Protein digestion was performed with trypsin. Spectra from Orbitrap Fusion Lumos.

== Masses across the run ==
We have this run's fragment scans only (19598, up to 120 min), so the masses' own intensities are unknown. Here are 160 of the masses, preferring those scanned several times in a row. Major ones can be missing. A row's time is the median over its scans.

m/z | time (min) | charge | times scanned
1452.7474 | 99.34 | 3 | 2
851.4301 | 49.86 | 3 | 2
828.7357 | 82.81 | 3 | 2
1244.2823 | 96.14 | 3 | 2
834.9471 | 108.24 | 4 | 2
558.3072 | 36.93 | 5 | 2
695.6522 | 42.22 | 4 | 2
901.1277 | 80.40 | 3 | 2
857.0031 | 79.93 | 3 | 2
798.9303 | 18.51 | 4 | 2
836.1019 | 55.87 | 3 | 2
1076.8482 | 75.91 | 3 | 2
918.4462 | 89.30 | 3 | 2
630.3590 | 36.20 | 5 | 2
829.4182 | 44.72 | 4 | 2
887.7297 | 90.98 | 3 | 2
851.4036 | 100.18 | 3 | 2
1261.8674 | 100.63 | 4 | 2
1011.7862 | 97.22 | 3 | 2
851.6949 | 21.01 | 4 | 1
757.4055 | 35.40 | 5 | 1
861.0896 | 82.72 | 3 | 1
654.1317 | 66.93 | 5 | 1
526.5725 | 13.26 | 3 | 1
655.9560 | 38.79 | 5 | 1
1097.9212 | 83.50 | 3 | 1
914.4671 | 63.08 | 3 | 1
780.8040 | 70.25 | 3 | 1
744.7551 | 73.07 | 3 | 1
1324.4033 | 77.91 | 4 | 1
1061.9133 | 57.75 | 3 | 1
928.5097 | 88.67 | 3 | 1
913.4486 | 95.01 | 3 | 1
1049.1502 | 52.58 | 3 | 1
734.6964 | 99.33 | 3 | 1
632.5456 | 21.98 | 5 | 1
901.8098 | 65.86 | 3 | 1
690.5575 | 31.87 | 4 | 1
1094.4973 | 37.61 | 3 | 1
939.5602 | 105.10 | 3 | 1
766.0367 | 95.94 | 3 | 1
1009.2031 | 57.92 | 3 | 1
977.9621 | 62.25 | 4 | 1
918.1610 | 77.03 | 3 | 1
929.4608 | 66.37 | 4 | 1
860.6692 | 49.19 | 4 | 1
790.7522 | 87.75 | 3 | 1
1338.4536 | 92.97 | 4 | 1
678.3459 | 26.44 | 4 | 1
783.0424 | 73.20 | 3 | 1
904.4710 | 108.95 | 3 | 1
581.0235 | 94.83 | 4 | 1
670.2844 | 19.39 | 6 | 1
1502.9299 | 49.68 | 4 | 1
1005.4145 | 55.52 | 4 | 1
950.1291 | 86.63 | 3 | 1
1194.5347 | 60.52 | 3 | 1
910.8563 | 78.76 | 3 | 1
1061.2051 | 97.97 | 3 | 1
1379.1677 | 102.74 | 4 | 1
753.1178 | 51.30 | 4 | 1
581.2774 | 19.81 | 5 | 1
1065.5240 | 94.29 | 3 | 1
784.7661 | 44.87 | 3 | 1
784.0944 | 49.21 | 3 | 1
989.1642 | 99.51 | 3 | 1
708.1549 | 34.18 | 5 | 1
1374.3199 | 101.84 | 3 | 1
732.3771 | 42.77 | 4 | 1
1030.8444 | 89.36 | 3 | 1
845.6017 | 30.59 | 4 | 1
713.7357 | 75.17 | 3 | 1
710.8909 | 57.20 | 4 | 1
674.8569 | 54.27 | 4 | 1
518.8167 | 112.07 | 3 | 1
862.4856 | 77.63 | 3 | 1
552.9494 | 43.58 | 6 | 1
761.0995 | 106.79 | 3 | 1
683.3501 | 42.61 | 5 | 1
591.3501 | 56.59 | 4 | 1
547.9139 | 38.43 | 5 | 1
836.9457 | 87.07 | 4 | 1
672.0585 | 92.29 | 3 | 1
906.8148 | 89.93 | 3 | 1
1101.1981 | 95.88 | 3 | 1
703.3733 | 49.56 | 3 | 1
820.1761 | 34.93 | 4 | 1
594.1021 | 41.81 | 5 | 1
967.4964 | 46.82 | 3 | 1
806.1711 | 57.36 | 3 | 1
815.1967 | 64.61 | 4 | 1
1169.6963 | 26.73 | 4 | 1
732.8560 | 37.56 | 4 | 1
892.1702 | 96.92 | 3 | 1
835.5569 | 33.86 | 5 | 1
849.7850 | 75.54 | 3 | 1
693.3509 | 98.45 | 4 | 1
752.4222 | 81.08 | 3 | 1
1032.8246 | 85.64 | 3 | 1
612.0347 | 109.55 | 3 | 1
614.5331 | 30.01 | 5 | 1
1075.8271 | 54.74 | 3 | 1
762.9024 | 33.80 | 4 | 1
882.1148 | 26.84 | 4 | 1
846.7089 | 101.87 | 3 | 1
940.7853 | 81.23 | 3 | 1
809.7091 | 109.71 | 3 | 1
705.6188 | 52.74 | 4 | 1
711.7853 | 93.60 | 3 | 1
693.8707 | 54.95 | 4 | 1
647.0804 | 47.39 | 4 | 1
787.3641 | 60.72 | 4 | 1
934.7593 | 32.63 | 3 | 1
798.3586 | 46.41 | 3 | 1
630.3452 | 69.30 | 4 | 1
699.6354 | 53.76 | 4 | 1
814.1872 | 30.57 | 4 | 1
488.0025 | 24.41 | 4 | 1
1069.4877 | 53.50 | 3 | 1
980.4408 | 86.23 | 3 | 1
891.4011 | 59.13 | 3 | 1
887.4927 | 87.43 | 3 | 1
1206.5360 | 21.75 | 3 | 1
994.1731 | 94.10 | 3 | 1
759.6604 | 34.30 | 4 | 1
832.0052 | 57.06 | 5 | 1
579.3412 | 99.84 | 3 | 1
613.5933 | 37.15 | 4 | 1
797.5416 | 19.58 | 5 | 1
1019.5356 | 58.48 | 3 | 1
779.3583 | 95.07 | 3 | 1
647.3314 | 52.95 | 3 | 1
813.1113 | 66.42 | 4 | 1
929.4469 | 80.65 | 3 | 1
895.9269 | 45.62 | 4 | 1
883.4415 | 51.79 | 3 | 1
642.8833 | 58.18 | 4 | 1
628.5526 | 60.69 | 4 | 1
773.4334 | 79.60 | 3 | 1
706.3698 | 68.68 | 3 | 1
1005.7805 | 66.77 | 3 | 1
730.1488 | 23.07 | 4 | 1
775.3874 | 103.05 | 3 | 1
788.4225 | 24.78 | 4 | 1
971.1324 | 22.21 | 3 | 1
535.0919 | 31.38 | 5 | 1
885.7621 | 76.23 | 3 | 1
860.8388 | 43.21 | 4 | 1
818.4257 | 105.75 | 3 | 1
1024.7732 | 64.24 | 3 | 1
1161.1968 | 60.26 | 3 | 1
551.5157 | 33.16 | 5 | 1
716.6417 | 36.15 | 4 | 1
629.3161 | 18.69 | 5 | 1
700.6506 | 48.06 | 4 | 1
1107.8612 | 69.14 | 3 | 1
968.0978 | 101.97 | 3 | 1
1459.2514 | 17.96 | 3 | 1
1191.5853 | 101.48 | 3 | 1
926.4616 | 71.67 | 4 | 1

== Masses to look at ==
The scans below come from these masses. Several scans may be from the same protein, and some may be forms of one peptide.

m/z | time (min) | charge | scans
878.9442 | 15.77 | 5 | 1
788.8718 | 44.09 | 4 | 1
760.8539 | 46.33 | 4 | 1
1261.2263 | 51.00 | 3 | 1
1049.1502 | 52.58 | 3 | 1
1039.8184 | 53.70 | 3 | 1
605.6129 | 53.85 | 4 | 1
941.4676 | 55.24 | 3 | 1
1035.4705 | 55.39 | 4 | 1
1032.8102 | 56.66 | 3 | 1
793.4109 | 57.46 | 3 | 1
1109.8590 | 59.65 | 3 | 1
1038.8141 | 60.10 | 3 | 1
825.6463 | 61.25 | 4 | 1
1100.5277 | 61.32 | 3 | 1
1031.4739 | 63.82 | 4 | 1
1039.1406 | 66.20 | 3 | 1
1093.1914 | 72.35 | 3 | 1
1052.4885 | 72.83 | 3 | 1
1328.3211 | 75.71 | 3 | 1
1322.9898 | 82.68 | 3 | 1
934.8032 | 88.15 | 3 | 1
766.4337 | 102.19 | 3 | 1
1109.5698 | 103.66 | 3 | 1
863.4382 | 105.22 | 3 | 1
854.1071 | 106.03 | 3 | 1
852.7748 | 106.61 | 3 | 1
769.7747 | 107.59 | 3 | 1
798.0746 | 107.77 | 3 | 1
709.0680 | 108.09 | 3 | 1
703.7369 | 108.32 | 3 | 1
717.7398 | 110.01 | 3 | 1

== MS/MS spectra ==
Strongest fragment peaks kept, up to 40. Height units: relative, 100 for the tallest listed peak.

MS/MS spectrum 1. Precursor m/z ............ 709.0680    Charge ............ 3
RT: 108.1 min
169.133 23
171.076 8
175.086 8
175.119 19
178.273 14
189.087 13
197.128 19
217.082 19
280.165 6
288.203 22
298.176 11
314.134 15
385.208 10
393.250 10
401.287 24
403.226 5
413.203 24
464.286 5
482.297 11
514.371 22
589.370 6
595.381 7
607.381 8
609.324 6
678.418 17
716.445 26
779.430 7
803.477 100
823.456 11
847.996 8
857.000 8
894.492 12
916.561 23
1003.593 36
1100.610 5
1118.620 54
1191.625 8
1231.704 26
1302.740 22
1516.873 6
Marked peaks: 803.477 [y6], 1118.620 [y9], 1003.593 [y8], 716.445 [y5], 1231.704 [y10], 413.203 [b4], 401.287 [y3], 916.561 [y7], 169.133 [internal-PV-CO], 1302.740 [y11], 514.371 [y4], 288.203 [y2], 175.119 [y1], 217.082 [b2], 197.128 [internal-PV], 314.134 [b3], 189.087 [a2], 894.492 [b9], 482.297 [internal-PVTIA], 298.176 [internal-PVT], 823.456 [b8], 393.250 [internal-PVPV], 385.208 [a4], 857.000 [y15++], 607.381 [internal-PVPVTI], 847.996 [y15-H2O++], 1191.625 [b12-H2O], 595.381 [internal-PVTIAL], 1516.873 [y13], 280.165 [internal-PVT-H2O], 609.324 [b6], 1100.610 [y9-H2O]
Sequence: TDPVPVTIALDSLSW[Oxidation]LLLR
Certainty: high, 90%
Competing matches: none close

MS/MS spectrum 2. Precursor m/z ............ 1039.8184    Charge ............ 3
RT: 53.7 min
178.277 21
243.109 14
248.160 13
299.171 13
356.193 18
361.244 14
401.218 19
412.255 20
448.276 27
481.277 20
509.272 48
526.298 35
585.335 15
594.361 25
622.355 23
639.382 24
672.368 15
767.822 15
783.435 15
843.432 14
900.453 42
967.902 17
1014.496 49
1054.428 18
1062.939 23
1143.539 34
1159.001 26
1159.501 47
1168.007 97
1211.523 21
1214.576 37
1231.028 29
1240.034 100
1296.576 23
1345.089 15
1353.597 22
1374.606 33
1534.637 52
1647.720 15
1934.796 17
Marked peaks: 1240.034 [y23++], 1168.007 [y21++], 1534.637 [y14], 1014.496 [y10], 509.272 [b5-NH3], 1159.501 [y21-NH3++], 900.453 [y9], 1214.576 [y12], 526.298 [b5], 1143.539 [y11], 1374.606 [y13], 1231.028 [y23-H2O++], 448.276 [y4], 1159.001 [y21-H2O++], 639.382 [b6], 1296.576 [y24++], 622.355 [b6-NH3], 1062.939 [y19++], 1353.597 [y25++], 1211.523 [y22++], 412.255 [b4], 401.218 [internal-PLW[Trp->Kynurenin]], 356.193 [internal-IQN], 1054.428 [y19-NH3++], 1934.796 [y18], 967.902 [y18++], 672.368 [y6], 1647.720 [y15], 767.822 [y14++], 1345.089 [y25-NH3++], 783.435 [b8], 585.335 [y5], 243.109 [internal-QN], 843.432 [y8], 361.244 [y3], 299.171 [internal-GIQ], 248.160 [y2]
Sequence: IGIQNLGSPLW[Trp->Kynurenin]GDDIC[Carbamidomethyl]C[Carbamidomethyl]AENGGNSHSLTK
Certainty: high, 90%
Competing matches: none close

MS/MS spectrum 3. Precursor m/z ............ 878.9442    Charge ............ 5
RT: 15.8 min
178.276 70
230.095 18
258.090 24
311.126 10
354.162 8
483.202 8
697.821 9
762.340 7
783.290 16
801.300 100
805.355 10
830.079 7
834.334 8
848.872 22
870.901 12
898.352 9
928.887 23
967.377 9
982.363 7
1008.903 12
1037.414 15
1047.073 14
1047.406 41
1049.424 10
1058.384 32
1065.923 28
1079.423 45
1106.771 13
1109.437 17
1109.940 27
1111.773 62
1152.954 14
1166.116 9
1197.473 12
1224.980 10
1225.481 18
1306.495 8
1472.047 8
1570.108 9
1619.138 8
Marked peaks: 801.300 [b7], 1111.773 [y31+++], 1079.423 [y30+++], 1047.406 [y29+++ M+1], 1058.384 [b9], 1065.923 [y19++], 1109.940 [y20++ M+1], 258.090 [b2], 928.887 [y16++], 848.872 [y15++], 1225.481 [y23++ M+1], 230.095 [a2], 1109.437 [y20++], 783.290 [b7-H2O], 1037.414 [y18++], 1047.073 [y29+++], 1152.954 [y21++], 1197.473 [y33+++], 1008.903 [y17++], 1224.980 [y23++], 805.355 [y14++], 1570.108 [y29++], 898.352 [b8], 1472.047 [y27++], 483.202 [b4]
Sequence: C[Carbamidomethyl]PPQC[Carbamidomethyl]SAPC[Carbamidomethyl]PPPVSSC[Carbamidomethyl]C[Carbamidomethyl]GSSSGGC[Carbamidomethyl]C[Carbamidomethyl]SSEGGGC[Carbamidomethyl]C[Carbamidomethyl]LSHHRPR
Certainty: high, 85%
Competing matches: none close

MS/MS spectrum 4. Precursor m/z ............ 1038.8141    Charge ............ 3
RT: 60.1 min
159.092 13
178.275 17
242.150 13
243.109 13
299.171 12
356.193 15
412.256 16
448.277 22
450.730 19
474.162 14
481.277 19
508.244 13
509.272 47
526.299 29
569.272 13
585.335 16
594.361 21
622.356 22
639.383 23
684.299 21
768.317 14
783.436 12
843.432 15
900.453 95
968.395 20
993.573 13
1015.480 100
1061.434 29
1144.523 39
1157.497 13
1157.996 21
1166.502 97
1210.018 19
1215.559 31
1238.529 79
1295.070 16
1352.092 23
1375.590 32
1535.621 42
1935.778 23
Against scan 2, the neutral mass is about 3.01 Da lighter. Shared peaks include scan 2's b4, b5, b6, b8, y4, y5, y8 and y9. Shifted by that mass, divided by the ion's charge: that scan's y19++ to 1061.434, y21++ to 1166.502, y22++ to 1210.018, y23++ to 1238.529, y24++ to 1295.070.
Marked peaks: 1015.480 [y10], 1166.502 [y21++], 900.453 [y9], 1238.529 [y23++], 509.272 [b5-NH3], 1535.621 [y14], 1144.523 [y11], 1375.590 [y13], 1215.559 [y12], 1061.434 [y19++], 526.299 [b5], 639.383 [b6], 1352.092 [y25++], 1935.778 [y18], 448.277 [y4], 622.356 [b6-NH3], 684.299 [internal-PLWGDD], 1157.996 [y21-NH3++], 968.395 [y18++], 450.730 [y9++], 1210.018 [y22++], 412.256 [b4], 1295.070 [y24++], 585.335 [y5], 356.193 [internal-IQN], 843.432 [y8], 768.317 [y14++], 474.162 [internal-WGDD], 508.244 [y10++], 243.109 [internal-QN], 159.092 [imm. W], 242.150 [internal-IQ], 569.272 [internal-PLWGD], 1157.497 [y21-H2O++], 993.573 [b10], 783.436 [b8], 299.171 [internal-GIQ]
Sequence: IGIQNLGSPLWGDDIC[Carbamidomethyl]C[Carbamidomethyl]AEN[Deamidated]GGNSHSLTK
Certainty: very high, 98%
Competing matches: none close

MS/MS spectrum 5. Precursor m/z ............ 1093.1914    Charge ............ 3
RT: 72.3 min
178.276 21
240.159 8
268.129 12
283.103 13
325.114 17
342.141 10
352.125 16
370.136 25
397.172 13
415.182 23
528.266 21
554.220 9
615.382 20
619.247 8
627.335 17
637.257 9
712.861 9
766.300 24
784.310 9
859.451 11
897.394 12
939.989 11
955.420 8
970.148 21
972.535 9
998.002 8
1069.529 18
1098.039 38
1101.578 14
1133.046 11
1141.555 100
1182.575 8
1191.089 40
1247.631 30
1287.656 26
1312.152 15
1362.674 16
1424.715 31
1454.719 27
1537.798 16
Marked peaks: 1141.555 [y20++], 1191.089 [y21++], 1098.039 [y19++], 1424.715 [y11], 1247.631 [y22++], 1454.719 [y26++], 1287.656 [y10], 370.136 [b4], 766.300 [b8-H2O], 415.182 [internal-PSTE], 528.266 [internal-PSTEL], 615.382 [y5], 1069.529 [y18++], 627.335 [internal-PSTELV], 1537.798 [y12], 352.125 [b4-H2O], 1362.674 [y24++], 1312.152 [y23++], 1101.578 [y9], 283.103 [b3], 897.394 [b9], 939.989 [y15++], 1133.046 [y20-NH3++], 859.451 [y7], 342.141 [a4], 972.535 [y8], 712.861 [y11++], 784.310 [b8], 554.220 [b6], 637.257 [b7-H2O], 1182.575 [y21-NH3++]
Sequence: QD[Dehydrated]GSPSTELVSGGSDNQVIHWEIEDNQLLK
Certainty: low, 60%
Competing matches: QDGS[Dehydrated]PSTELVSGGSDNQVIHWEIEDNQLLK (very low, 25%)
The fragments leave the site open.

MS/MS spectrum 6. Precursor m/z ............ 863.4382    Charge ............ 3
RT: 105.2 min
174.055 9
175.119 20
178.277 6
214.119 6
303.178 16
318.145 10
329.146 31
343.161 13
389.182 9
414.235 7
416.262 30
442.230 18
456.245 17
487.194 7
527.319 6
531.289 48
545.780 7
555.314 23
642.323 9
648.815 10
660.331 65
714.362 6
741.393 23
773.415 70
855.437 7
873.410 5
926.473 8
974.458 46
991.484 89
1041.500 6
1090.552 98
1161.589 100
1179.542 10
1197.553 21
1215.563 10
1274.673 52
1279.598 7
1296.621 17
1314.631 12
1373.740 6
Marked peaks: 1161.589 [y9], 1090.552 [y8], 991.484 [y7], 773.415 [y6], 660.331 [y5], 1274.673 [y10], 531.289 [y4], 974.458 [y7-NH3], 329.146 [b3], 416.262 [y3], 555.314 [b5], 741.393 [b6], 1197.553 [b11-H2O], 175.119 [y1], 442.230 [b4], 456.245 [internal-NDLL], 1296.621 [b12-H2O], 303.178 [y2], 343.161 [internal-NDL], 1314.631 [b12], 318.145 [internal-VW[Dioxidation]], 1215.563 [b11], 642.323 [y5-H2O], 389.182 [internal-AVW[Dioxidation]], 926.473 [b8], 487.194 [internal-WNAD], 545.780 [y8++], 414.235 [a4], 855.437 [b7], 527.319 [a5], 214.119 [b2], 1041.500 [b9], 1373.740 [y11]
Sequence: VNDLLWNADSSVLAVW[Dioxidation]LEDLQR
Certainty: high, 90%
Competing matches: none close

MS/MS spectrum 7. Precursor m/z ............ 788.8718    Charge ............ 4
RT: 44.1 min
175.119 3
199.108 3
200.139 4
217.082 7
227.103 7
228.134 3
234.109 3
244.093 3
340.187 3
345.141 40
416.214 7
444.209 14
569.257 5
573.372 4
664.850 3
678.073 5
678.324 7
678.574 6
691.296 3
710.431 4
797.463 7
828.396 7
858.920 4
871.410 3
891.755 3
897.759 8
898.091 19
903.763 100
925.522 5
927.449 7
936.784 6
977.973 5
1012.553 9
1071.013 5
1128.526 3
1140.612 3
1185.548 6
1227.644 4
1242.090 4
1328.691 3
Marked peaks: 903.763 [y23+++], 345.141 [b3], 444.209 [b4], 1012.553 [y9], 227.103 [internal-PE], 797.463 [y7], 927.449 [y16++], 217.082 [b2], 416.214 [a4], 828.396 [y21+++], 1185.548 [y20++], 936.784 [y24+++], 977.973 [y17++], 1071.013 [y18++], 569.257 [internal-PEIND], 925.522 [y8], 710.431 [y6], 1242.090 [y21++], 200.139 [internal-QV-CO], 1227.644 [y11], 573.372 [y5], 858.920 [y15++], 175.119 [y1], 871.410 [y22+++], 340.187 [internal-PEI], 244.093 [internal-DQ], 1128.526 [y19++], 1328.691 [y12], 664.850 [y12++], 199.108 [internal-PE-CO], 228.134 [internal-QV], 1140.612 [y10]
Sequence: TDQVPEINDWTHC[Carbamidomethyl]VETSQSQSHTLAIR
Certainty: very high, 99%
Competing matches: none close

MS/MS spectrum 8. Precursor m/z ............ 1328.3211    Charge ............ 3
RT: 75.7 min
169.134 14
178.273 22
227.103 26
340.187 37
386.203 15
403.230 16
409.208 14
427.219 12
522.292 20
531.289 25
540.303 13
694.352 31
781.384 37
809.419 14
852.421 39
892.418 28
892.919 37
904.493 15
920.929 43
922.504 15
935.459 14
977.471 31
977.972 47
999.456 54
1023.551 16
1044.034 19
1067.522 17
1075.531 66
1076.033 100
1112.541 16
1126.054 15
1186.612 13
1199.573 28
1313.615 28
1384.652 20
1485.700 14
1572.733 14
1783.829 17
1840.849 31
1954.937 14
Marked peaks: 1076.033 [y20++ M+1], 1075.531 [y20++], 999.456 [y8], 977.972 [y18++ M+1], 920.929 [y17++], 852.421 [y7], 892.919 [y16++ M+1], 781.384 [y6], 340.187 [internal-LPE], 1840.849 [y17], 977.471 [y18++], 694.352 [y5], 1199.573 [y10], 892.418 [y16++], 1313.615 [y11], 227.103 [internal-PE], 531.289 [y4], 522.292 [b5-H2O], 1384.652 [y12], 1783.829 [y16], 1112.541 [y9], 403.230 [y3], 1023.551 [b9-H2O], 1126.054 [y21++], 922.504 [b8-H2O], 386.203 [y3-NH3], 1485.700 [y13], 1572.733 [y14], 809.419 [b7-H2O], 409.208 [b4-H2O], 935.459 [y8-CH4SO], 540.303 [b5], 1186.612 [b10-H2O], 427.219 [b4]
Sequence: SLPEIWTLTYQQNSATPVLGPNSTANSIM[Oxidation]ASYQQQK
Certainty: very high, 99%
Competing matches: none close

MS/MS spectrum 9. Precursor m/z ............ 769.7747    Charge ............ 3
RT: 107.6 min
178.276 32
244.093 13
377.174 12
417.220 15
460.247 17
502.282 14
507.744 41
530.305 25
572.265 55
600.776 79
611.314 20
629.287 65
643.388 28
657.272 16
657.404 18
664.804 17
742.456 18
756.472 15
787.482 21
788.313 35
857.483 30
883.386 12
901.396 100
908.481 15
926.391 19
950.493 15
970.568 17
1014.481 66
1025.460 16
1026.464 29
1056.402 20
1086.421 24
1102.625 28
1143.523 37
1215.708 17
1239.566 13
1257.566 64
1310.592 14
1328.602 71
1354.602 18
Marked peaks: 1102.625 [y9], 787.482 [y6], 611.314 [b5], 970.568 [y8-NH3], 1215.708 [y10], 908.481 [b8], 502.282 [b9-H2O++]
Sequence: [Acetyl]-RTDPVPVTIALDSLSWLLLR
Certainty: very low, 30%
Competing matches: none close

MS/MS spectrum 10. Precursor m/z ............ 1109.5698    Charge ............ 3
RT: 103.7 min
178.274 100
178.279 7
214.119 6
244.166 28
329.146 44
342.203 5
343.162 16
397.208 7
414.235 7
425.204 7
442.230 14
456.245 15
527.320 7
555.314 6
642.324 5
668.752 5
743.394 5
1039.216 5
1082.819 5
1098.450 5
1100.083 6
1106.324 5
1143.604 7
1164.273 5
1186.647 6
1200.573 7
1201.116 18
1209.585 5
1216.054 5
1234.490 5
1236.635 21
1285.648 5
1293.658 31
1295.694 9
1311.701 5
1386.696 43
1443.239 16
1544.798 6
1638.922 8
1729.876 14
Against scan 6, the neutral mass is about 738.39 Da heavier. Recurring here: that scan's b2, b3, b4 and b5. Shifted by that mass: that scan's y7 to 1729.876 (y14 here).
Marked peaks: 329.146 [b3], 1386.696 [y24++], 1293.658 [y23++], 244.166 [y2], 1236.635 [y22++], 1201.116 [y21++], 343.162 [internal-NDL], 1443.239 [y25++], 456.245 [internal-NDLL], 1729.876 [y14], 442.230 [b4], 425.204 [b4-NH3], 414.235 [a4], 1143.604 [y20++], 527.320 [a5], 214.119 [b2], 1186.647 [y10], 555.314 [b5], 1100.083 [y19++], 342.203 [internal-DLL]
Sequence: VNDLLWNADSSVLAVWLEDLQREESSIPK
Certainty: high, 90%
Competing matches: none close

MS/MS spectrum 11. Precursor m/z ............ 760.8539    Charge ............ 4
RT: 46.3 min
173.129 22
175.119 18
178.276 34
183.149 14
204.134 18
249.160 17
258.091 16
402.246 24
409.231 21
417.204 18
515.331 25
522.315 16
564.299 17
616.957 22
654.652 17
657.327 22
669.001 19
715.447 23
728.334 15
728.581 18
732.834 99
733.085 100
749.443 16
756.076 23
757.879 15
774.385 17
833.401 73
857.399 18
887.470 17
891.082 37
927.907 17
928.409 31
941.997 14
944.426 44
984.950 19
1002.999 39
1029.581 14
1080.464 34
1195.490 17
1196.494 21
Marked peaks: 833.401 [y9], 1080.464 [y11], 928.409 [y18++ M+1], 1196.494 [y12 M+1], 417.204 [y9++], 204.134 [y2], 927.907 [y18++], 1195.490 [y12], 564.299 [y6], 183.149 [a2]
Sequence: LPC[Carbamidomethyl]TTLC[Carbamidomethyl]QVLHAVSHQDSC[Carbamidomethyl]PGDSSSVGK
Certainty: low, 60%
Competing matches: none close

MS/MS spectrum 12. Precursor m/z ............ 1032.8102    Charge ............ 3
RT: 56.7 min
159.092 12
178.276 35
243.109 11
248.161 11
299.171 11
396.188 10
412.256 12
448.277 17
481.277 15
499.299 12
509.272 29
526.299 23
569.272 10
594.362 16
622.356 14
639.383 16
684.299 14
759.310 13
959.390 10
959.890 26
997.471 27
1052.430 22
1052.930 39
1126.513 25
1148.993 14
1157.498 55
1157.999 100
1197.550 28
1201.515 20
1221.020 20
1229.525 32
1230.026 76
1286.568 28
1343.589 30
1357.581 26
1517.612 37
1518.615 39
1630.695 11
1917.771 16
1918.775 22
Marked peaks: 1157.999 [y21++ M+1], 1230.026 [y23++ M+1], 1157.498 [y21++], 1052.930 [y19++ M+1], 1518.615 [y14 M+1], 1517.612 [y14], 1229.525 [y23++], 509.272 [b5-NH3], 1197.550 [y12], 997.471 [y10], 1357.581 [y13], 1126.513 [y11], 526.299 [b5], 1052.430 [y19++], 1918.775 [y18 M+1], 1221.020 [y23-NH3++], 448.277 [y4], 1917.771 [y18], 639.383 [b6], 684.299 [internal-PLWGDD], 1148.993 [y21-NH3++], 622.356 [b6-NH3], 759.310 [y14++], 412.256 [b4], 159.092 [imm. W], 243.109 [internal-QN], 299.171 [internal-GIQ], 1630.695 [y15], 248.161 [y2], 569.272 [internal-PLWGD], 959.390 [y18++]
Sequence: IGIQNLGSPLWGDDIC[Carbamidomethyl]C[Carbamidomethyl]AEN[Ammonia-loss]GGNSHSLTK
Certainty: very low, 35%
Competing matches: IGIQNLGSPLWGDDIC[Carbamidomethyl]C[Carbamidomethyl]AENGGN[Ammonia-loss]SHSLTK (very low, 35%)
The fragments leave the site open.

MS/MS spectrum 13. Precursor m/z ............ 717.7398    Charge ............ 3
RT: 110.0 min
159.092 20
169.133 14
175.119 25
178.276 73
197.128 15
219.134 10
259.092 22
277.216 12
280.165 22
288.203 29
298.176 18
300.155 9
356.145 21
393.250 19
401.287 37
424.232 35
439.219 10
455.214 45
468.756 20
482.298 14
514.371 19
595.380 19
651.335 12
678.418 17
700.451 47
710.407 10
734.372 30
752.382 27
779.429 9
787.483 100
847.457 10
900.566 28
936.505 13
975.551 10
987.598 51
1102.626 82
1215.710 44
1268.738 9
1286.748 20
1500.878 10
Compared with scan 1, the neutral mass is about 26.02 Da heavier. Recurring here: scan 1's y1, y2, y3 and y4.
Marked peaks: 787.483 [y6], 1102.626 [y9], 987.598 [y8], 700.451 [y5], 455.214 [b4], 1215.710 [y10], 401.287 [y3], 734.372 [b7-H2O], 288.203 [y2], 900.566 [y7], 752.382 [b7], 175.119 [y1], 280.165 [internal-PVT-H2O], 259.092 [b2], 356.145 [b3], 159.092 [imm. W], 1286.748 [y11], 514.371 [y4], 393.250 [internal-PVPV], 595.380 [internal-PVTIAL], 298.176 [internal-PVT], 197.128 [internal-PV], 482.298 [internal-PVTIA], 169.133 [internal-PV-CO], 936.505 [b9], 651.335 [b6], 847.457 [b8-H2O], 1500.878 [y13], 1268.738 [y11-H2O], 300.155 [internal-ALD]
Sequence: [Acetyl]-TDPVPVTIALDSLSWLLLR
Certainty: moderate, 75%
Competing matches: none close

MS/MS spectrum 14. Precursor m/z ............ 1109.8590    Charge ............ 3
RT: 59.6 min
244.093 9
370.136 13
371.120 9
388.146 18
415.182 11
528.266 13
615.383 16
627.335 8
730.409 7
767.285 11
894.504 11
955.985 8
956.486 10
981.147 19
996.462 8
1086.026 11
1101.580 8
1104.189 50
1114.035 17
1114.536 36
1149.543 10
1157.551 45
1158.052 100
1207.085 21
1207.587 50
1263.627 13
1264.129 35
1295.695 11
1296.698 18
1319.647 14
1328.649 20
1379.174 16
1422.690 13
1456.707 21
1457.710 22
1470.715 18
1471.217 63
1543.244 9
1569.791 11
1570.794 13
Marked peaks: 1158.052 [y20++ M+1], 1104.189 [parent-NH3+++], 1207.587 [y21++ M+1], 1157.551 [y20++], 1114.536 [y19++ M+1], 1264.129 [y22++ M+1], 1457.710 [y11 M+1], 1207.085 [y21++], 1456.707 [y11], 1470.715 [y26++], 388.146 [b4], 1114.035 [y19++], 615.383 [y5], 1319.647 [y10], 1570.794 [y12 M+1], 370.136 [b4-H2O], 528.266 [internal-PSTEL], 1263.627 [y22++], 1569.791 [y12], 415.182 [internal-PSTE], 956.486 [y15++ M+1], 244.093 [b2], 371.120 [b4-NH3], 1101.580 [y9], 996.462 [b10-H2O], 627.335 [internal-PSTELV], 955.985 [y15++], 730.409 [y6]
Sequence: QDGSPSTELVSGGSDNQVIHW[Dioxidation]EIEDNQLLK
Certainty: low, 40%
Competing matches: none close

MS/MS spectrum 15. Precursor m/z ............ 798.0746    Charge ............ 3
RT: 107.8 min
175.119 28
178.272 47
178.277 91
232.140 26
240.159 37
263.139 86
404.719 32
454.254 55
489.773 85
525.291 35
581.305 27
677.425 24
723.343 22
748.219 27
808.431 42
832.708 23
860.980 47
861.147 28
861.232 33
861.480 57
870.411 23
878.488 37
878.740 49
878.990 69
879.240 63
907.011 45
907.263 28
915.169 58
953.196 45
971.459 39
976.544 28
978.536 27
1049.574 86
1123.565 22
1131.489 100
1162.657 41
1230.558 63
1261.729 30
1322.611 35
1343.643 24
Marked peaks: 1131.489 [y9], 1049.574 [b10], 489.773 [b9++], 1230.558 [y10], 454.254 [b8++], 808.431 [b7], 1162.657 [b11], 971.459 [y8], 525.291 [b10++], 404.719 [b7++], 1261.729 [b12], 175.119 [y1], 978.536 [b9], 232.140 [y2], 1343.643 [y11], 870.411 [y7], 723.343 [y6]
Sequence: [Acetyl]-ARPLEQAVAAIVC[Carbamidomethyl]TFQEYAGR
Certainty: very high, 99%
Competing matches: none close

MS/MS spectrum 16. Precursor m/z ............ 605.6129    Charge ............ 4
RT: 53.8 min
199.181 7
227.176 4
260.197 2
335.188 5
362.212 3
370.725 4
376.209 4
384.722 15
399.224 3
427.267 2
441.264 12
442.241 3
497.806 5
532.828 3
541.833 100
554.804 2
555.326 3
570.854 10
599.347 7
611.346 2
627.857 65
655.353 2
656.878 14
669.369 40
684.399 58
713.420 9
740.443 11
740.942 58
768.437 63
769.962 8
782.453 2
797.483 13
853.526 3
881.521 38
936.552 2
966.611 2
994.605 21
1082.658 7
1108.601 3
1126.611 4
Marked peaks: 768.437 [y7], 881.521 [y8], 384.722 [y7++], 441.264 [b4], 376.209 [y7-NH3++]
Sequence: [Acetyl]-LTALAPPALPGIPRQLPTAPARR
Certainty: low, 60%
Competing matches: none close

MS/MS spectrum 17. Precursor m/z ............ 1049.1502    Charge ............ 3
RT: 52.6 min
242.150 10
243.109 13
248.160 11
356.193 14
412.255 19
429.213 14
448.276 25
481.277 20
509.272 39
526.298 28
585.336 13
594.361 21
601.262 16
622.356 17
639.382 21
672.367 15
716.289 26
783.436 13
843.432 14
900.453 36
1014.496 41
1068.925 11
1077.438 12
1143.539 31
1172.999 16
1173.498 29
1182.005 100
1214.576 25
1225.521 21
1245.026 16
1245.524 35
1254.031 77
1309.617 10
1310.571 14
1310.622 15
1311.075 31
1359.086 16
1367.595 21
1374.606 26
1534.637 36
Relative to scan 2, this peptide measures about 28.00 Da heavier. Shared peaks include scan 2's y6, y8, y9, y10, y11, y12, y13 and y14. Moved by the same mass, divided by the ion's charge: that scan's y21++ to 1182.005, y22++ to 1225.521, y23++ to 1254.031, y24++ to 1310.571, y25++ to 1367.595.
Marked peaks: 1182.005 [y21++], 1254.031 [y23++], 1014.496 [y10], 509.272 [b5-NH3], 1534.637 [y14], 900.453 [y9], 1245.524 [y23-NH3++], 1143.539 [y11], 1311.075 [y24++ M+1], 1173.498 [y21-NH3++], 526.298 [b5], 716.289 [internal-PLW[Dioxidation]GDD], 1374.606 [y13], 1214.576 [y12], 448.276 [y4], 639.382 [b6], 1225.521 [y22++], 1367.595 [y25++], 412.255 [b4], 622.356 [b6-NH3], 601.262 [internal-PLW[Dioxidation]GD], 1172.999 [y21-H2O++], 1359.086 [y25-NH3++], 1245.026 [y23-H2O++], 672.367 [y6], 429.213 [internal-PLW[Dioxidation]], 356.193 [internal-IQN], 1310.571 [y24++], 843.432 [y8], 783.436 [b8], 585.336 [y5], 243.109 [internal-QN], 248.160 [y2], 242.150 [internal-IQ]
Sequence: IGIQNLGSPLW[Dioxidation]GDDIC[Carbamidomethyl]C[Carbamidomethyl]AENGGNSHSLTK
Certainty: moderate, 80%
Competing matches: none close

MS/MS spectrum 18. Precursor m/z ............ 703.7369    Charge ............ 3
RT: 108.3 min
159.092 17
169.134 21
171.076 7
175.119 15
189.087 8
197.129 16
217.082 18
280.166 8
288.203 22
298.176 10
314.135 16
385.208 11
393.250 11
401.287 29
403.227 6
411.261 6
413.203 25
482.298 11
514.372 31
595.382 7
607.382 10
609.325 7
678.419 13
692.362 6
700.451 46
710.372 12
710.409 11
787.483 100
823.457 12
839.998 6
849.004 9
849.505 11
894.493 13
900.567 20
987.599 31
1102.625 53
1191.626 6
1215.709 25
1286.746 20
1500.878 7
Against scan 1, this peptide measures about 15.99 Da lighter. The peaks in common include scan 1's b4, b6, b8, b9, y1, y2, y3 and y4. Shifted by that mass: scan 1's y5 to 700.451, y6 to 787.483, y7 to 900.567, y8 to 987.599, y9 to 1102.625.
Marked peaks: 787.483 [y6], 1102.625 [y9], 700.451 [y5], 514.372 [y4], 987.599 [y8], 401.287 [y3], 1215.709 [y10], 413.203 [b4], 288.203 [y2], 169.134 [internal-PV-CO], 1286.746 [y11], 900.567 [y7], 217.082 [b2], 159.092 [imm. W], 314.135 [b3], 197.129 [internal-PV], 175.119 [y1], 894.493 [b9], 823.457 [b8], 710.372 [b7], 393.250 [internal-PVPV], 482.298 [internal-PVTIA], 849.505 [y15++ M+1], 385.208 [a4], 298.176 [internal-PVT], 607.382 [internal-PVPVTI], 849.004 [y15++], 189.087 [a2], 280.166 [internal-PVT-H2O], 609.325 [b6], 1500.878 [y13], 595.382 [internal-PVTIAL], 839.998 [y15-H2O++], 692.362 [b7-H2O], 411.261 [internal-PVTI], 1191.626 [b12-H2O]
Sequence: TDPVPVTIALDSLSWLLLR
Certainty: very high, 99%
Competing matches: none close

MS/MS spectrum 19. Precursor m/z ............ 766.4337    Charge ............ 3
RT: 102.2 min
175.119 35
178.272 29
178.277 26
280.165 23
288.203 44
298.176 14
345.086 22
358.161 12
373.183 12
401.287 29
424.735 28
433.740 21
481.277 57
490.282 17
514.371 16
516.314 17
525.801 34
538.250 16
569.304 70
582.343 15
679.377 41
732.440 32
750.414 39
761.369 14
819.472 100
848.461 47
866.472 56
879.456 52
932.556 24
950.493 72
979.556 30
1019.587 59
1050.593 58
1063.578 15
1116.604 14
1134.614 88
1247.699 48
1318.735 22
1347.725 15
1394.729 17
Relative to scan 18, this peptide measures about 188.09 Da heavier. The peaks in common include scan 18's y1, y2, y3 and y4.
Marked peaks: 819.472 [y6], 1134.614 [y9], 569.304 [b5], 1019.587 [y8], 1050.593 [b10], 481.277 [b9-H2O++], 866.472 [b8], 1247.699 [y10], 848.461 [b8-H2O], 288.203 [y2], 175.119 [y1], 525.801 [b10++], 732.440 [y5], 979.556 [b9], 401.287 [y3], 424.735 [b8-H2O++], 932.556 [y7], 280.165 [internal-PVT-H2O], 1318.735 [y11], 433.740 [b8++], 490.282 [b9++], 514.371 [y4], 1347.725 [b13-H2O], 582.343 [b11++], 1116.604 [y9-H2O], 298.176 [internal-PVT], 373.183 [b3]
Sequence: RTDPVPVTIALDSLSW[Dioxidation]LLLR
Certainty: high, 90%
Competing matches: none close

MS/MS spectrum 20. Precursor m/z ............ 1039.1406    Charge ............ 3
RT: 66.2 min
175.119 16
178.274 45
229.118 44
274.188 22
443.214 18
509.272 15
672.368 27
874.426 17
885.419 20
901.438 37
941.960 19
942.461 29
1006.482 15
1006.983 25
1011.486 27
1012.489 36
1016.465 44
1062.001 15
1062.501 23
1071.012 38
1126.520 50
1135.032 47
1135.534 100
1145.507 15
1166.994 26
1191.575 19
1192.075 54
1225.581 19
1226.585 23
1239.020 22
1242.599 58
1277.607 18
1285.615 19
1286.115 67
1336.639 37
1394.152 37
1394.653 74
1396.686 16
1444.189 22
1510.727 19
Relative to scan 4, this peptide measures about 0.98 Da heavier. Moved by the same mass, divided by the ion's charge: that scan's y9 to 901.438, y10 to 1016.465, y11 to 1145.507, y21++ to 1166.994, y23++ to 1239.020.
Marked peaks: 1016.465 [y10], 901.438 [y9], 672.368 [y6], 1166.994 [y21++], 1239.020 [y23++], 1145.507 [y11], 509.272 [b5-NH3]
Sequence: IGIQNLGSPLWGDDIC[Carbamidomethyl]C[Carbamidomethyl]AEN[Deamidated]GGN[Deamidated]SHSLTK
Certainty: low, 60%
Competing matches: none close

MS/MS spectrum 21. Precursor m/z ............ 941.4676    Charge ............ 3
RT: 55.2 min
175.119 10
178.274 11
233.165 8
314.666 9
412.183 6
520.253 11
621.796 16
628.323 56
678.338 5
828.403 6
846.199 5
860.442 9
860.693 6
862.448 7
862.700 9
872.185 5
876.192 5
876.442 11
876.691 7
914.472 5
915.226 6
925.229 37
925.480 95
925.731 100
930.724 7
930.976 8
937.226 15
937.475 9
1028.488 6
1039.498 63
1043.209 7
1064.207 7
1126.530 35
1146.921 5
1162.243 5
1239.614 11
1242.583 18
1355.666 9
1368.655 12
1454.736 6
Marked peaks: 1039.498 [y9], 628.323 [y5], 1126.530 [y10], 1242.583 [b12], 621.796 [b12++], 1368.655 [y12], 520.253 [y9++], 1239.614 [y11], 175.119 [y1], 314.666 [y5++], 1355.666 [b13], 412.183 [internal-PNAE], 828.403 [y7], 1454.736 [b14], 1028.488 [b10], 678.338 [b13++]
Sequence: EAIEKAEEAGVDLVEISPNAEPPVC[Carbamidomethyl]R
Certainty: high, 90%
Competing matches: none close

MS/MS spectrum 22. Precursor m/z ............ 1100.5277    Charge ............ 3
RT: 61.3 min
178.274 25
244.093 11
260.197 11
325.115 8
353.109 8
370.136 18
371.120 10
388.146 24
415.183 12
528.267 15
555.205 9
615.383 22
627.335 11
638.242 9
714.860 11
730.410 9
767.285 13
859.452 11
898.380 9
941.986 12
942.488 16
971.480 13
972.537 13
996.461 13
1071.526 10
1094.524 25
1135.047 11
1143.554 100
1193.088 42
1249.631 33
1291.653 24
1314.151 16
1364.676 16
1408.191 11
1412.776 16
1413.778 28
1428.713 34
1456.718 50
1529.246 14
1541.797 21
Marked peaks: 1143.554 [y20++], 1456.718 [y26++], 1193.088 [y21++], 1428.713 [y11], 1249.631 [y22++], 1094.524 [parent-H2O+++], 1291.653 [y10], 388.146 [b4], 615.383 [y5], 1541.797 [y12], 370.136 [b4-H2O], 1314.151 [y23++], 942.488 [y15++ M+1], 1364.676 [y24++], 528.267 [internal-PSTEL], 972.537 [y8], 996.461 [b10-H2O], 415.183 [internal-PSTE], 941.986 [y15++], 244.093 [b2], 859.452 [y7], 627.335 [internal-PSTELV], 1408.191 [y25++], 714.860 [y11++], 1135.047 [y20-NH3++], 260.197 [y2], 1071.526 [y18++], 371.120 [b4-NH3], 898.380 [b9-NH3], 555.205 [b6-NH3], 730.410 [y6]
Sequence: QDGSPSTELVSGGSDNQVIHW[Trp->Kynurenin]EIEDNQLLK
Certainty: high, 90%
Competing matches: none close

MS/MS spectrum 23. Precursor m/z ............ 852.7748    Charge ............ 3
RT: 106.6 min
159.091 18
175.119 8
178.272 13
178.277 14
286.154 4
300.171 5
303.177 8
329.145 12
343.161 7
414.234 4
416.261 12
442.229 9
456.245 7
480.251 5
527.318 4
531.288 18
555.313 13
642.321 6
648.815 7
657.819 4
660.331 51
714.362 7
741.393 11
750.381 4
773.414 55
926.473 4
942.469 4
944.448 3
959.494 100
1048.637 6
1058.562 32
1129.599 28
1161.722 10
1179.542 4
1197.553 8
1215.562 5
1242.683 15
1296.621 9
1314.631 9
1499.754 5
Against scan 6, this peptide measures about 31.99 Da lighter. Recurring here: scan 6's b11, b12, y1, y2, y3, y4, y5 and y6. Shifted by that mass: scan 6's y7 to 959.494, y8 to 1058.562, y9 to 1129.599, y10 to 1242.683.
Marked peaks: 959.494 [y7], 773.414 [y6], 660.331 [y5], 1058.562 [y8], 1129.599 [y9], 531.288 [y4], 159.091 [imm. W], 1242.683 [y10], 555.313 [b5], 329.145 [b3], 416.261 [y3], 741.393 [b6], 1296.621 [b12-H2O], 1314.631 [b12], 442.229 [b4], 1197.553 [b11-H2O], 303.177 [y2], 175.119 [y1], 456.245 [internal-NDLL], 343.161 [internal-NDL], 642.321 [y5-H2O], 1215.562 [b11], 480.251 [y7++], 300.171 [internal-LW], 527.318 [a5], 942.469 [y7-NH3], 926.473 [b8], 286.154 [y2-NH3], 414.234 [a4]
Sequence: VNDLLWNADSSVLAVWLEDLQR
Certainty: very high, 99%
Competing matches: none close

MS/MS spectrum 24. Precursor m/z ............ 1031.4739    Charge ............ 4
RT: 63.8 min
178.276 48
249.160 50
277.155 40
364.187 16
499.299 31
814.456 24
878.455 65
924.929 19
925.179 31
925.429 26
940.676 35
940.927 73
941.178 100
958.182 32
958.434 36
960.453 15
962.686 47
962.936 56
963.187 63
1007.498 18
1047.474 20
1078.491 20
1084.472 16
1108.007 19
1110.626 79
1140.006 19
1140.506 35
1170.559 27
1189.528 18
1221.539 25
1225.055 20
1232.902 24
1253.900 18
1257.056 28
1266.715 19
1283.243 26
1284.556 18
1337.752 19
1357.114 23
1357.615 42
Marked peaks: 941.178 [y32++++ M+2], 940.927 [y32++++ M+1], 878.455 [y8], 249.160 [a2], 1357.615 [y23++ M+1], 277.155 [b2], 1140.506 [y19++ M+1], 940.676 [y32++++], 1257.056 [y21++], 1170.559 [y10], 1221.539 [y20++], 814.456 [y8-CH4SO], 1357.114 [y23++], 1225.055 [y21-CH4SO++], 1140.006 [y19++], 1108.007 [y19-CH4SO++], 1253.900 [y32+++], 1007.498 [y9], 364.187 [b3]
Sequence: LYSPSSQQYQDISIAYGEHLMQEHM[Oxidation]YEPAGLM[Oxidation]FAR
Certainty: low, 50%
Competing matches: LYSPSSQQYQDISIAYGEHLM[Oxidation]QEHMYEPAGLM[Oxidation]FAR (very low, 35%)
The fragments leave the site open.

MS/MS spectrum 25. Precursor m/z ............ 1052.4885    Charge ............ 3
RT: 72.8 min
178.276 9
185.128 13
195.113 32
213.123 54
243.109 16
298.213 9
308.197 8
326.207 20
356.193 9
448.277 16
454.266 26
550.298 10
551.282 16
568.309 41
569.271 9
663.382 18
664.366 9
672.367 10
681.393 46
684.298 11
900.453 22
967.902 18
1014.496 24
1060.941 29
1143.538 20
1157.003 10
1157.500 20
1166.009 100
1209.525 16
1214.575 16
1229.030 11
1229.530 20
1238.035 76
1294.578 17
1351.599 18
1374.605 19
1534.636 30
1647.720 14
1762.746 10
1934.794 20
Compared with scan 2, the neutral mass is about 38.01 Da heavier. Shared peaks include scan 2's y10, y11, y12, y13, y14, y15, y18 and y18++.
Marked peaks: 1166.009 [y21++], 1238.035 [y23++], 213.123 [b2], 681.393 [b6], 568.309 [b5], 195.113 [b2-H2O], 1534.636 [y14], 1060.941 [y19++], 454.266 [b4], 1014.496 [y10], 900.453 [y9], 1157.500 [y21-NH3++], 1934.794 [y18], 1229.530 [y23-NH3++], 1143.538 [y11], 326.207 [b3], 1374.605 [y13], 663.382 [b6-H2O], 967.902 [y18++], 1351.599 [y25++], 1294.578 [y24++], 448.277 [y4], 551.282 [b5-NH3], 1209.525 [y22++], 1214.575 [y12], 243.109 [internal-QN], 1647.720 [y15], 185.128 [a2], 684.298 [internal-PLWGDD], 1229.030 [y23-H2O++], 550.298 [b5-H2O], 672.367 [y6], 1762.746 [y16], 1157.003 [y21-H2O++], 356.193 [internal-IQN], 569.271 [internal-PLWGD], 664.366 [b6-NH3], 298.213 [a3], 308.197 [b3-H2O]
Sequence: [Acetyl]-IGIQNLGSPLWGDDIC[Carbamidomethyl]C[Carbamidomethyl]AENGGNSHSLTK
Certainty: moderate, 80%
Competing matches: none close

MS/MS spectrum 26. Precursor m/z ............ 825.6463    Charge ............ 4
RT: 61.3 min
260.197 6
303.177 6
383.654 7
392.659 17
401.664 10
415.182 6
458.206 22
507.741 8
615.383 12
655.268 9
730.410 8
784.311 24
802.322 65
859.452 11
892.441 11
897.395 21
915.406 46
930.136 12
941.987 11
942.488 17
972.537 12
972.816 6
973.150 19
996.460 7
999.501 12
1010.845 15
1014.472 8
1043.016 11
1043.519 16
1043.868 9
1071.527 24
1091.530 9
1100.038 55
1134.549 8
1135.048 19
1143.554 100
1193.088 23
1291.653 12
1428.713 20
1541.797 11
Same neutral mass as scan 22, in a different charge state and at about the same time. Shared peaks include that scan's y8, y10, y11, y12, y15++, y18++, y20++ and y21++.
Marked peaks: 1143.554 [y20++], 802.322 [b8], 1100.038 [y19++], 915.406 [b9], 1071.527 [y18++], 784.311 [b8-H2O], 1193.088 [y21++], 897.395 [b9-H2O], 1428.713 [y11], 1135.048 [y20-NH3++], 942.488 [y15++ M+1], 1043.519 [y17++ M+1], 1291.653 [y10], 615.383 [y5], 972.537 [y8], 999.501 [y16++], 941.987 [y15++], 1541.797 [y12], 1043.016 [y17++], 859.452 [y7], 655.268 [b7-H2O], 1091.530 [y19-NH3++], 1134.549 [y20-H2O++], 1014.472 [b10], 730.410 [y6], 996.460 [b10-H2O], 415.182 [internal-PSTE], 260.197 [y2]
Sequence: QDGSPSTELVSGGSDNQVIHW[Trp->Kynurenin]EIEDNQLLK
Certainty: high, 85%
Competing matches: none close

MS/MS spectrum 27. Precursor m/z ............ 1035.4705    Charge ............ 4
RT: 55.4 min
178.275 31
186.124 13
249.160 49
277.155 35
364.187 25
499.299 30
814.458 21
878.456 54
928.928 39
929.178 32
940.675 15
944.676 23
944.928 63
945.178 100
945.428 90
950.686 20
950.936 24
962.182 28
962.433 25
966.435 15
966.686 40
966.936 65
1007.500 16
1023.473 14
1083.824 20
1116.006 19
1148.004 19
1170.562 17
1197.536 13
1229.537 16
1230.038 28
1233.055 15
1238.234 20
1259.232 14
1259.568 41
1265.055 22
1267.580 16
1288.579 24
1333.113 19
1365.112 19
Marked peaks: 945.178 [y32++++ M+2], 945.428 [y32++++ M+3], 966.936 [y33++++ M+2], 944.928 [y32++++ M+1], 878.456 [y8], 249.160 [a2], 1259.568 [y32+++ M+1], 966.686 [y33++++ M+1], 277.155 [b2], 1230.038 [y20++ M+1], 364.187 [b3], 944.676 [y32++++], 1265.055 [y21++], 814.458 [y8-CH4SO], 1333.113 [y23-CH4SO++], 1148.004 [y19++], 1116.006 [y19-CH4SO++], 1365.112 [y23++], 1170.562 [y10], 1229.537 [y20++], 1007.500 [y9], 1233.055 [y21-CH4SO++], 966.435 [y33++++], 1259.232 [y32+++], 1197.536 [y20-CH4SO++]
Sequence: LYSPSSQQYQDISIAYGEHLMQEHM[Dioxidation]YEPAGLM[Oxidation]FAR
Certainty: very low, 20%
Competing matches: LYSPSSQQYQDISIAYGEHLM[Dioxidation]QEHMYEPAGLM[Oxidation]FAR (very low, 15%)
The fragments leave the site open.

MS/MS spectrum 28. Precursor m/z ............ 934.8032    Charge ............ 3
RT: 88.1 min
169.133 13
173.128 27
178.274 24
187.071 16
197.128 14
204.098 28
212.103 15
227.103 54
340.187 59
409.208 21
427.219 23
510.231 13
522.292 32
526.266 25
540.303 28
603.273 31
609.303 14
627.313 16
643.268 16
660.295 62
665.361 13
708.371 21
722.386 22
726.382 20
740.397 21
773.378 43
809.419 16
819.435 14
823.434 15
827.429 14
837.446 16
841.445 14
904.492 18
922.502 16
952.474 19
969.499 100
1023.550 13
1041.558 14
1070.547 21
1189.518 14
Against scan 8, the neutral mass is about 1180.55 Da lighter. The peaks in common include that scan's b4 and b5. Moved by the same mass: that scan's y12 to 204.098 (y2 here), y16 to 603.273 (y6 here), y17 to 660.295 (y7 here).
Marked peaks: 969.499 [y10], 660.295 [y7], 340.187 [internal-LPE], 227.103 [internal-PE], 773.378 [y8], 522.292 [b5-H2O], 603.273 [y6], 540.303 [b5], 204.098 [y2], 173.128 [a2], 526.266 [internal-PEIW], 427.219 [b4], 708.371 [b6-H2O], 409.208 [b4-H2O], 740.397 [internal-PEIWTL], 1070.547 [y11], 726.382 [b6], 952.474 [y10-NH3], 922.502 [b8-H2O], 643.268 [y7-NH3], 627.313 [internal-PEIWT], 187.071 [y2-NH3], 809.419 [b7-H2O], 212.103 [internal-PN], 197.128 [internal-PV], 1041.558 [b9], 827.429 [b7], 1023.550 [b9-H2O], 169.133 [internal-PV-CO]
Sequence: SLPEIWTLTYQQNSATPVLGPNSTAN
Certainty: high, 90%
Competing matches: none close

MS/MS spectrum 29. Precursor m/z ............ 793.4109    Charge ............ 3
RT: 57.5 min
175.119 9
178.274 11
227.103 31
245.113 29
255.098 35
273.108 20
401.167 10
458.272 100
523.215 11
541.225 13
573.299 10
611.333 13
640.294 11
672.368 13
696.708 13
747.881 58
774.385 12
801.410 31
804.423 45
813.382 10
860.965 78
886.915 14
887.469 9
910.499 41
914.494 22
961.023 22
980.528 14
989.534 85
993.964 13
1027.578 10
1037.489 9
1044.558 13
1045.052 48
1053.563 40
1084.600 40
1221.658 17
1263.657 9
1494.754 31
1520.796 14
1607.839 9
Marked peaks: 458.272 [y4], 989.534 [y19++], 860.965 [y16++], 747.881 [y14++], 1045.052 [y20-NH3++], 804.423 [y15++], 910.499 [y17++], 1053.563 [y20++], 1084.600 [y10], 255.098 [b2-H2O], 1494.754 [y14], 801.410 [y7], 245.113 [a2], 914.494 [y8], 961.023 [y18++], 273.108 [b2], 1221.658 [y11], 980.528 [y19-H2O++], 541.225 [b5-H2O], 611.333 [y11++], 1044.558 [y20-H2O++], 672.368 [y6], 640.294 [b6-H2O], 573.299 [y5], 1027.578 [y9], 401.167 [b3], 1607.839 [y15], 175.119 [y1]
Sequence: [Acetyl]-TEQGTVLIGSEHGLIEVDPVSR
Certainty: moderate, 75%
Competing matches: none close

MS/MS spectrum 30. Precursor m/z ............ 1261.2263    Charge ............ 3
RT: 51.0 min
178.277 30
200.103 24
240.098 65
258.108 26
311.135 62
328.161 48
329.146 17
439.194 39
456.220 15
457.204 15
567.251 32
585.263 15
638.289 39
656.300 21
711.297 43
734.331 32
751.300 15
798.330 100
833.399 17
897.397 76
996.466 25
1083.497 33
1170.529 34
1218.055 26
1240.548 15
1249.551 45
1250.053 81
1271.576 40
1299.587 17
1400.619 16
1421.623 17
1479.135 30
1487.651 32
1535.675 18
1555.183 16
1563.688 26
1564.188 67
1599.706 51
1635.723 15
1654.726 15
Marked peaks: 798.330 [y8], 1250.053 [y24++ M+1], 897.397 [y9], 1564.188 [y30++ M+1], 240.098 [b2-H2O], 311.135 [b3-H2O], 1599.706 [b31-NH3++], 328.161 [internal-QAQ], 1249.551 [y24++], 711.297 [y7], 1271.576 [y13], 638.289 [b6-H2O], 439.194 [b4-H2O], 1170.529 [y12], 1083.497 [y11], 734.331 [y8-CH4SO], 1487.651 [y15], 258.108 [b2], 1563.688 [y30++], 996.466 [y10], 200.103 [internal-QA], 656.300 [b6], 833.399 [y9-CH4SO], 329.146 [b3], 1555.183 [y30-NH3++], 1400.619 [y14], 457.204 [b4], 585.263 [b5], 1654.726 [y32-NH3++], 456.220 [internal-QAQQ], 1240.548 [y24-H2O++]
Sequence: EQAQQAGLDDEVPHGQESDLFSETSSVVSGSEM[Oxidation]SGK
Certainty: high, 90%
Competing matches: none close

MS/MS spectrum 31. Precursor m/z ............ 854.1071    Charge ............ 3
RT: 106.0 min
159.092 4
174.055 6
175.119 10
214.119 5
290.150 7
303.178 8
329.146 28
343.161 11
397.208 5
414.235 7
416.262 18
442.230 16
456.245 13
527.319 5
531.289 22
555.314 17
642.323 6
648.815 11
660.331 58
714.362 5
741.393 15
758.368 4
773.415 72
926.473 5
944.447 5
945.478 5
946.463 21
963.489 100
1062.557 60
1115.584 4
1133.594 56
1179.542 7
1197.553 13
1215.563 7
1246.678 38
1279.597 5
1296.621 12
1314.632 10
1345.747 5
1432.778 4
Against scan 23, the neutral mass is about 4.00 Da heavier. Recurring here: that scan's b11, b12, y1, y2, y3, y4, y5 and y6. Moved by the same mass: that scan's y7 to 963.489, y8 to 1062.557, y9 to 1133.594, y10 to 1246.678.
Marked peaks: 963.489 [y7], 773.415 [y6], 1062.557 [y8], 660.331 [y5], 1133.594 [y9], 1246.678 [y10], 329.146 [b3], 531.289 [y4], 946.463 [y7-NH3], 416.262 [y3], 555.314 [b5], 442.230 [b4], 741.393 [b6], 456.245 [internal-NDLL], 1197.553 [b11-H2O], 1296.621 [b12-H2O], 343.161 [internal-NDL], 1314.632 [b12], 175.119 [y1], 303.178 [y2], 1215.563 [b11], 290.150 [internal-VW[Trp->Kynurenin]], 414.235 [a4], 642.323 [y5-H2O], 214.119 [b2], 945.478 [y7-H2O], 926.473 [b8], 1345.747 [y11], 527.319 [a5], 159.092 [imm. W], 1432.778 [y12], 1115.584 [y9-H2O]
Sequence: VNDLLWNADSSVLAVW[Trp->Kynurenin]LEDLQR
Certainty: high, 90%
Competing matches: none close

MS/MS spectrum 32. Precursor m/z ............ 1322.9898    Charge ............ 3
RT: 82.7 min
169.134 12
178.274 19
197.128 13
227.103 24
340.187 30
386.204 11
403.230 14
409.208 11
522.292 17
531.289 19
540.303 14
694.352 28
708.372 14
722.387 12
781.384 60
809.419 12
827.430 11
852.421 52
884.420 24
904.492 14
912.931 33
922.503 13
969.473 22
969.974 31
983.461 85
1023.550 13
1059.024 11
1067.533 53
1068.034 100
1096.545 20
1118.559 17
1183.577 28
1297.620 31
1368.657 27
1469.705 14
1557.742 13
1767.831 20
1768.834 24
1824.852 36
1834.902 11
Against scan 8, the neutral mass is about 15.99 Da lighter. The peaks in common include that scan's b5, y3, y4, y5, y6 and y7. Shifted by that mass: that scan's y8 to 983.461, y9 to 1096.545, y10 to 1183.577, y11 to 1297.620, y12 to 1368.657.
Marked peaks: 1068.034 [y20++ M+1], 983.461 [y8], 781.384 [y6], 1067.533 [y20++], 852.421 [y7], 1824.852 [y17], 912.931 [y17++], 1297.620 [y11], 969.974 [y18++ M+1], 340.187 [internal-LPE], 1183.577 [y10], 694.352 [y5], 1368.657 [y12], 884.420 [y16++], 227.103 [internal-PE], 1768.834 [y16 M+1], 969.473 [y18++], 1096.545 [y9], 1767.831 [y16], 531.289 [y4], 522.292 [b5-H2O], 708.372 [b6-H2O], 540.303 [b5], 1469.705 [y13], 403.230 [y3], 197.128 [internal-PV], 922.503 [b8-H2O], 1023.550 [b9-H2O], 809.419 [b7-H2O], 169.134 [internal-PV-CO], 386.204 [y3-NH3], 1059.024 [y20-NH3++], 827.430 [b7], 409.208 [b4-H2O]
Sequence: SLPEIWTLTYQQNSATPVLGPNSTANSIMASYQQQK
Certainty: high, 90%
Competing matches: none close

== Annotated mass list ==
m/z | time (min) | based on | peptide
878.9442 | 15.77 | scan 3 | C[Carbamidomethyl]PPQC[Carbamidomethyl]SAPC[Carbamidomethyl]PPPVSSC[Carbamidomethyl]C[Carbamidomethyl]GSSSGGC[Carbamidomethyl]C[Carbamidomethyl]SSEGGGC[Carbamidomethyl]C[Carbamidomethyl]LSHHRPR
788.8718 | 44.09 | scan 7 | TDQVPEINDWTHC[Carbamidomethyl]VETSQSQSHTLAIR
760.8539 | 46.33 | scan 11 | LPC[Carbamidomethyl]TTLC[Carbamidomethyl]QVLHAVSHQDSC[Carbamidomethyl]PGDSSSVGK (uncertain)
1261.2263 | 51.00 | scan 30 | EQAQQAGLDDEVPHGQESDLFSETSSVVSGSEM[Oxidation]SGK
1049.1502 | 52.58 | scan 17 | IGIQNLGSPLW[Dioxidation]GDDIC[Carbamidomethyl]C[Carbamidomethyl]AENGGNSHSLTK (uncertain)
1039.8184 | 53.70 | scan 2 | IGIQNLGSPLW[Trp->Kynurenin]GDDIC[Carbamidomethyl]C[Carbamidomethyl]AENGGNSHSLTK
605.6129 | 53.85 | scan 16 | [Acetyl]-LTALAPPALPGIPRQLPTAPARR (uncertain)
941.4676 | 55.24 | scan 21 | EAIEKAEEAGVDLVEISPNAEPPVC[Carbamidomethyl]R
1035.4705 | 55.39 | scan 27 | LYSPSSQQYQDISIAYGEHLMQEHM[Dioxidation]YEPAGLM[Oxidation]FAR (only a guess)
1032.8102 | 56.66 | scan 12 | IGIQNLGSPLWGDDIC[Carbamidomethyl]C[Carbamidomethyl]AEN[Ammonia-loss]GGNSHSLTK (only a guess)
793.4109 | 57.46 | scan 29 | [Acetyl]-TEQGTVLIGSEHGLIEVDPVSR (uncertain)
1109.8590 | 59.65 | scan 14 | QDGSPSTELVSGGSDNQVIHW[Dioxidation]EIEDNQLLK (only a guess)
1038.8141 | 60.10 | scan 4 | IGIQNLGSPLWGDDIC[Carbamidomethyl]C[Carbamidomethyl]AEN[Deamidated]GGNSHSLTK
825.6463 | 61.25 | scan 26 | QDGSPSTELVSGGSDNQVIHW[Trp->Kynurenin]EIEDNQLLK
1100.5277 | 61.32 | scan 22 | QDGSPSTELVSGGSDNQVIHW[Trp->Kynurenin]EIEDNQLLK
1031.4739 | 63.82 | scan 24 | LYSPSSQQYQDISIAYGEHLMQEHM[Oxidation]YEPAGLM[Oxidation]FAR (site uncertain)
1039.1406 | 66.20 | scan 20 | IGIQNLGSPLWGDDIC[Carbamidomethyl]C[Carbamidomethyl]AEN[Deamidated]GGN[Deamidated]SHSLTK (uncertain)
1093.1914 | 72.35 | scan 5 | QD[Dehydrated]GSPSTELVSGGSDNQVIHWEIEDNQLLK (site uncertain)
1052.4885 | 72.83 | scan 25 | [Acetyl]-IGIQNLGSPLWGDDIC[Carbamidomethyl]C[Carbamidomethyl]AENGGNSHSLTK (uncertain)
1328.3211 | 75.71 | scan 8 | SLPEIWTLTYQQNSATPVLGPNSTANSIM[Oxidation]ASYQQQK
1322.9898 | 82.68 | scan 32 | SLPEIWTLTYQQNSATPVLGPNSTANSIMASYQQQK
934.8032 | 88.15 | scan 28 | SLPEIWTLTYQQNSATPVLGPNSTAN
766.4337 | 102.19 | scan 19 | RTDPVPVTIALDSLSW[Dioxidation]LLLR
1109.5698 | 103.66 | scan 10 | VNDLLWNADSSVLAVWLEDLQREESSIPK
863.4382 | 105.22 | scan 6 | VNDLLWNADSSVLAVW[Dioxidation]LEDLQR
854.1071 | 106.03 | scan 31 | VNDLLWNADSSVLAVW[Trp->Kynurenin]LEDLQR
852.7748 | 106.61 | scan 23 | VNDLLWNADSSVLAVWLEDLQR
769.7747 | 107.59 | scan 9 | [Acetyl]-RTDPVPVTIALDSLSWLLLR (only a guess)
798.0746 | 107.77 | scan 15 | [Acetyl]-ARPLEQAVAAIVC[Carbamidomethyl]TFQEYAGR
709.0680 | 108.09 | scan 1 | TDPVPVTIALDSLSW[Oxidation]LLLR
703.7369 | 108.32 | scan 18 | TDPVPVTIALDSLSWLLLR
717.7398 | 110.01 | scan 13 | [Acetyl]-TDPVPVTIALDSLSWLLLR (uncertain)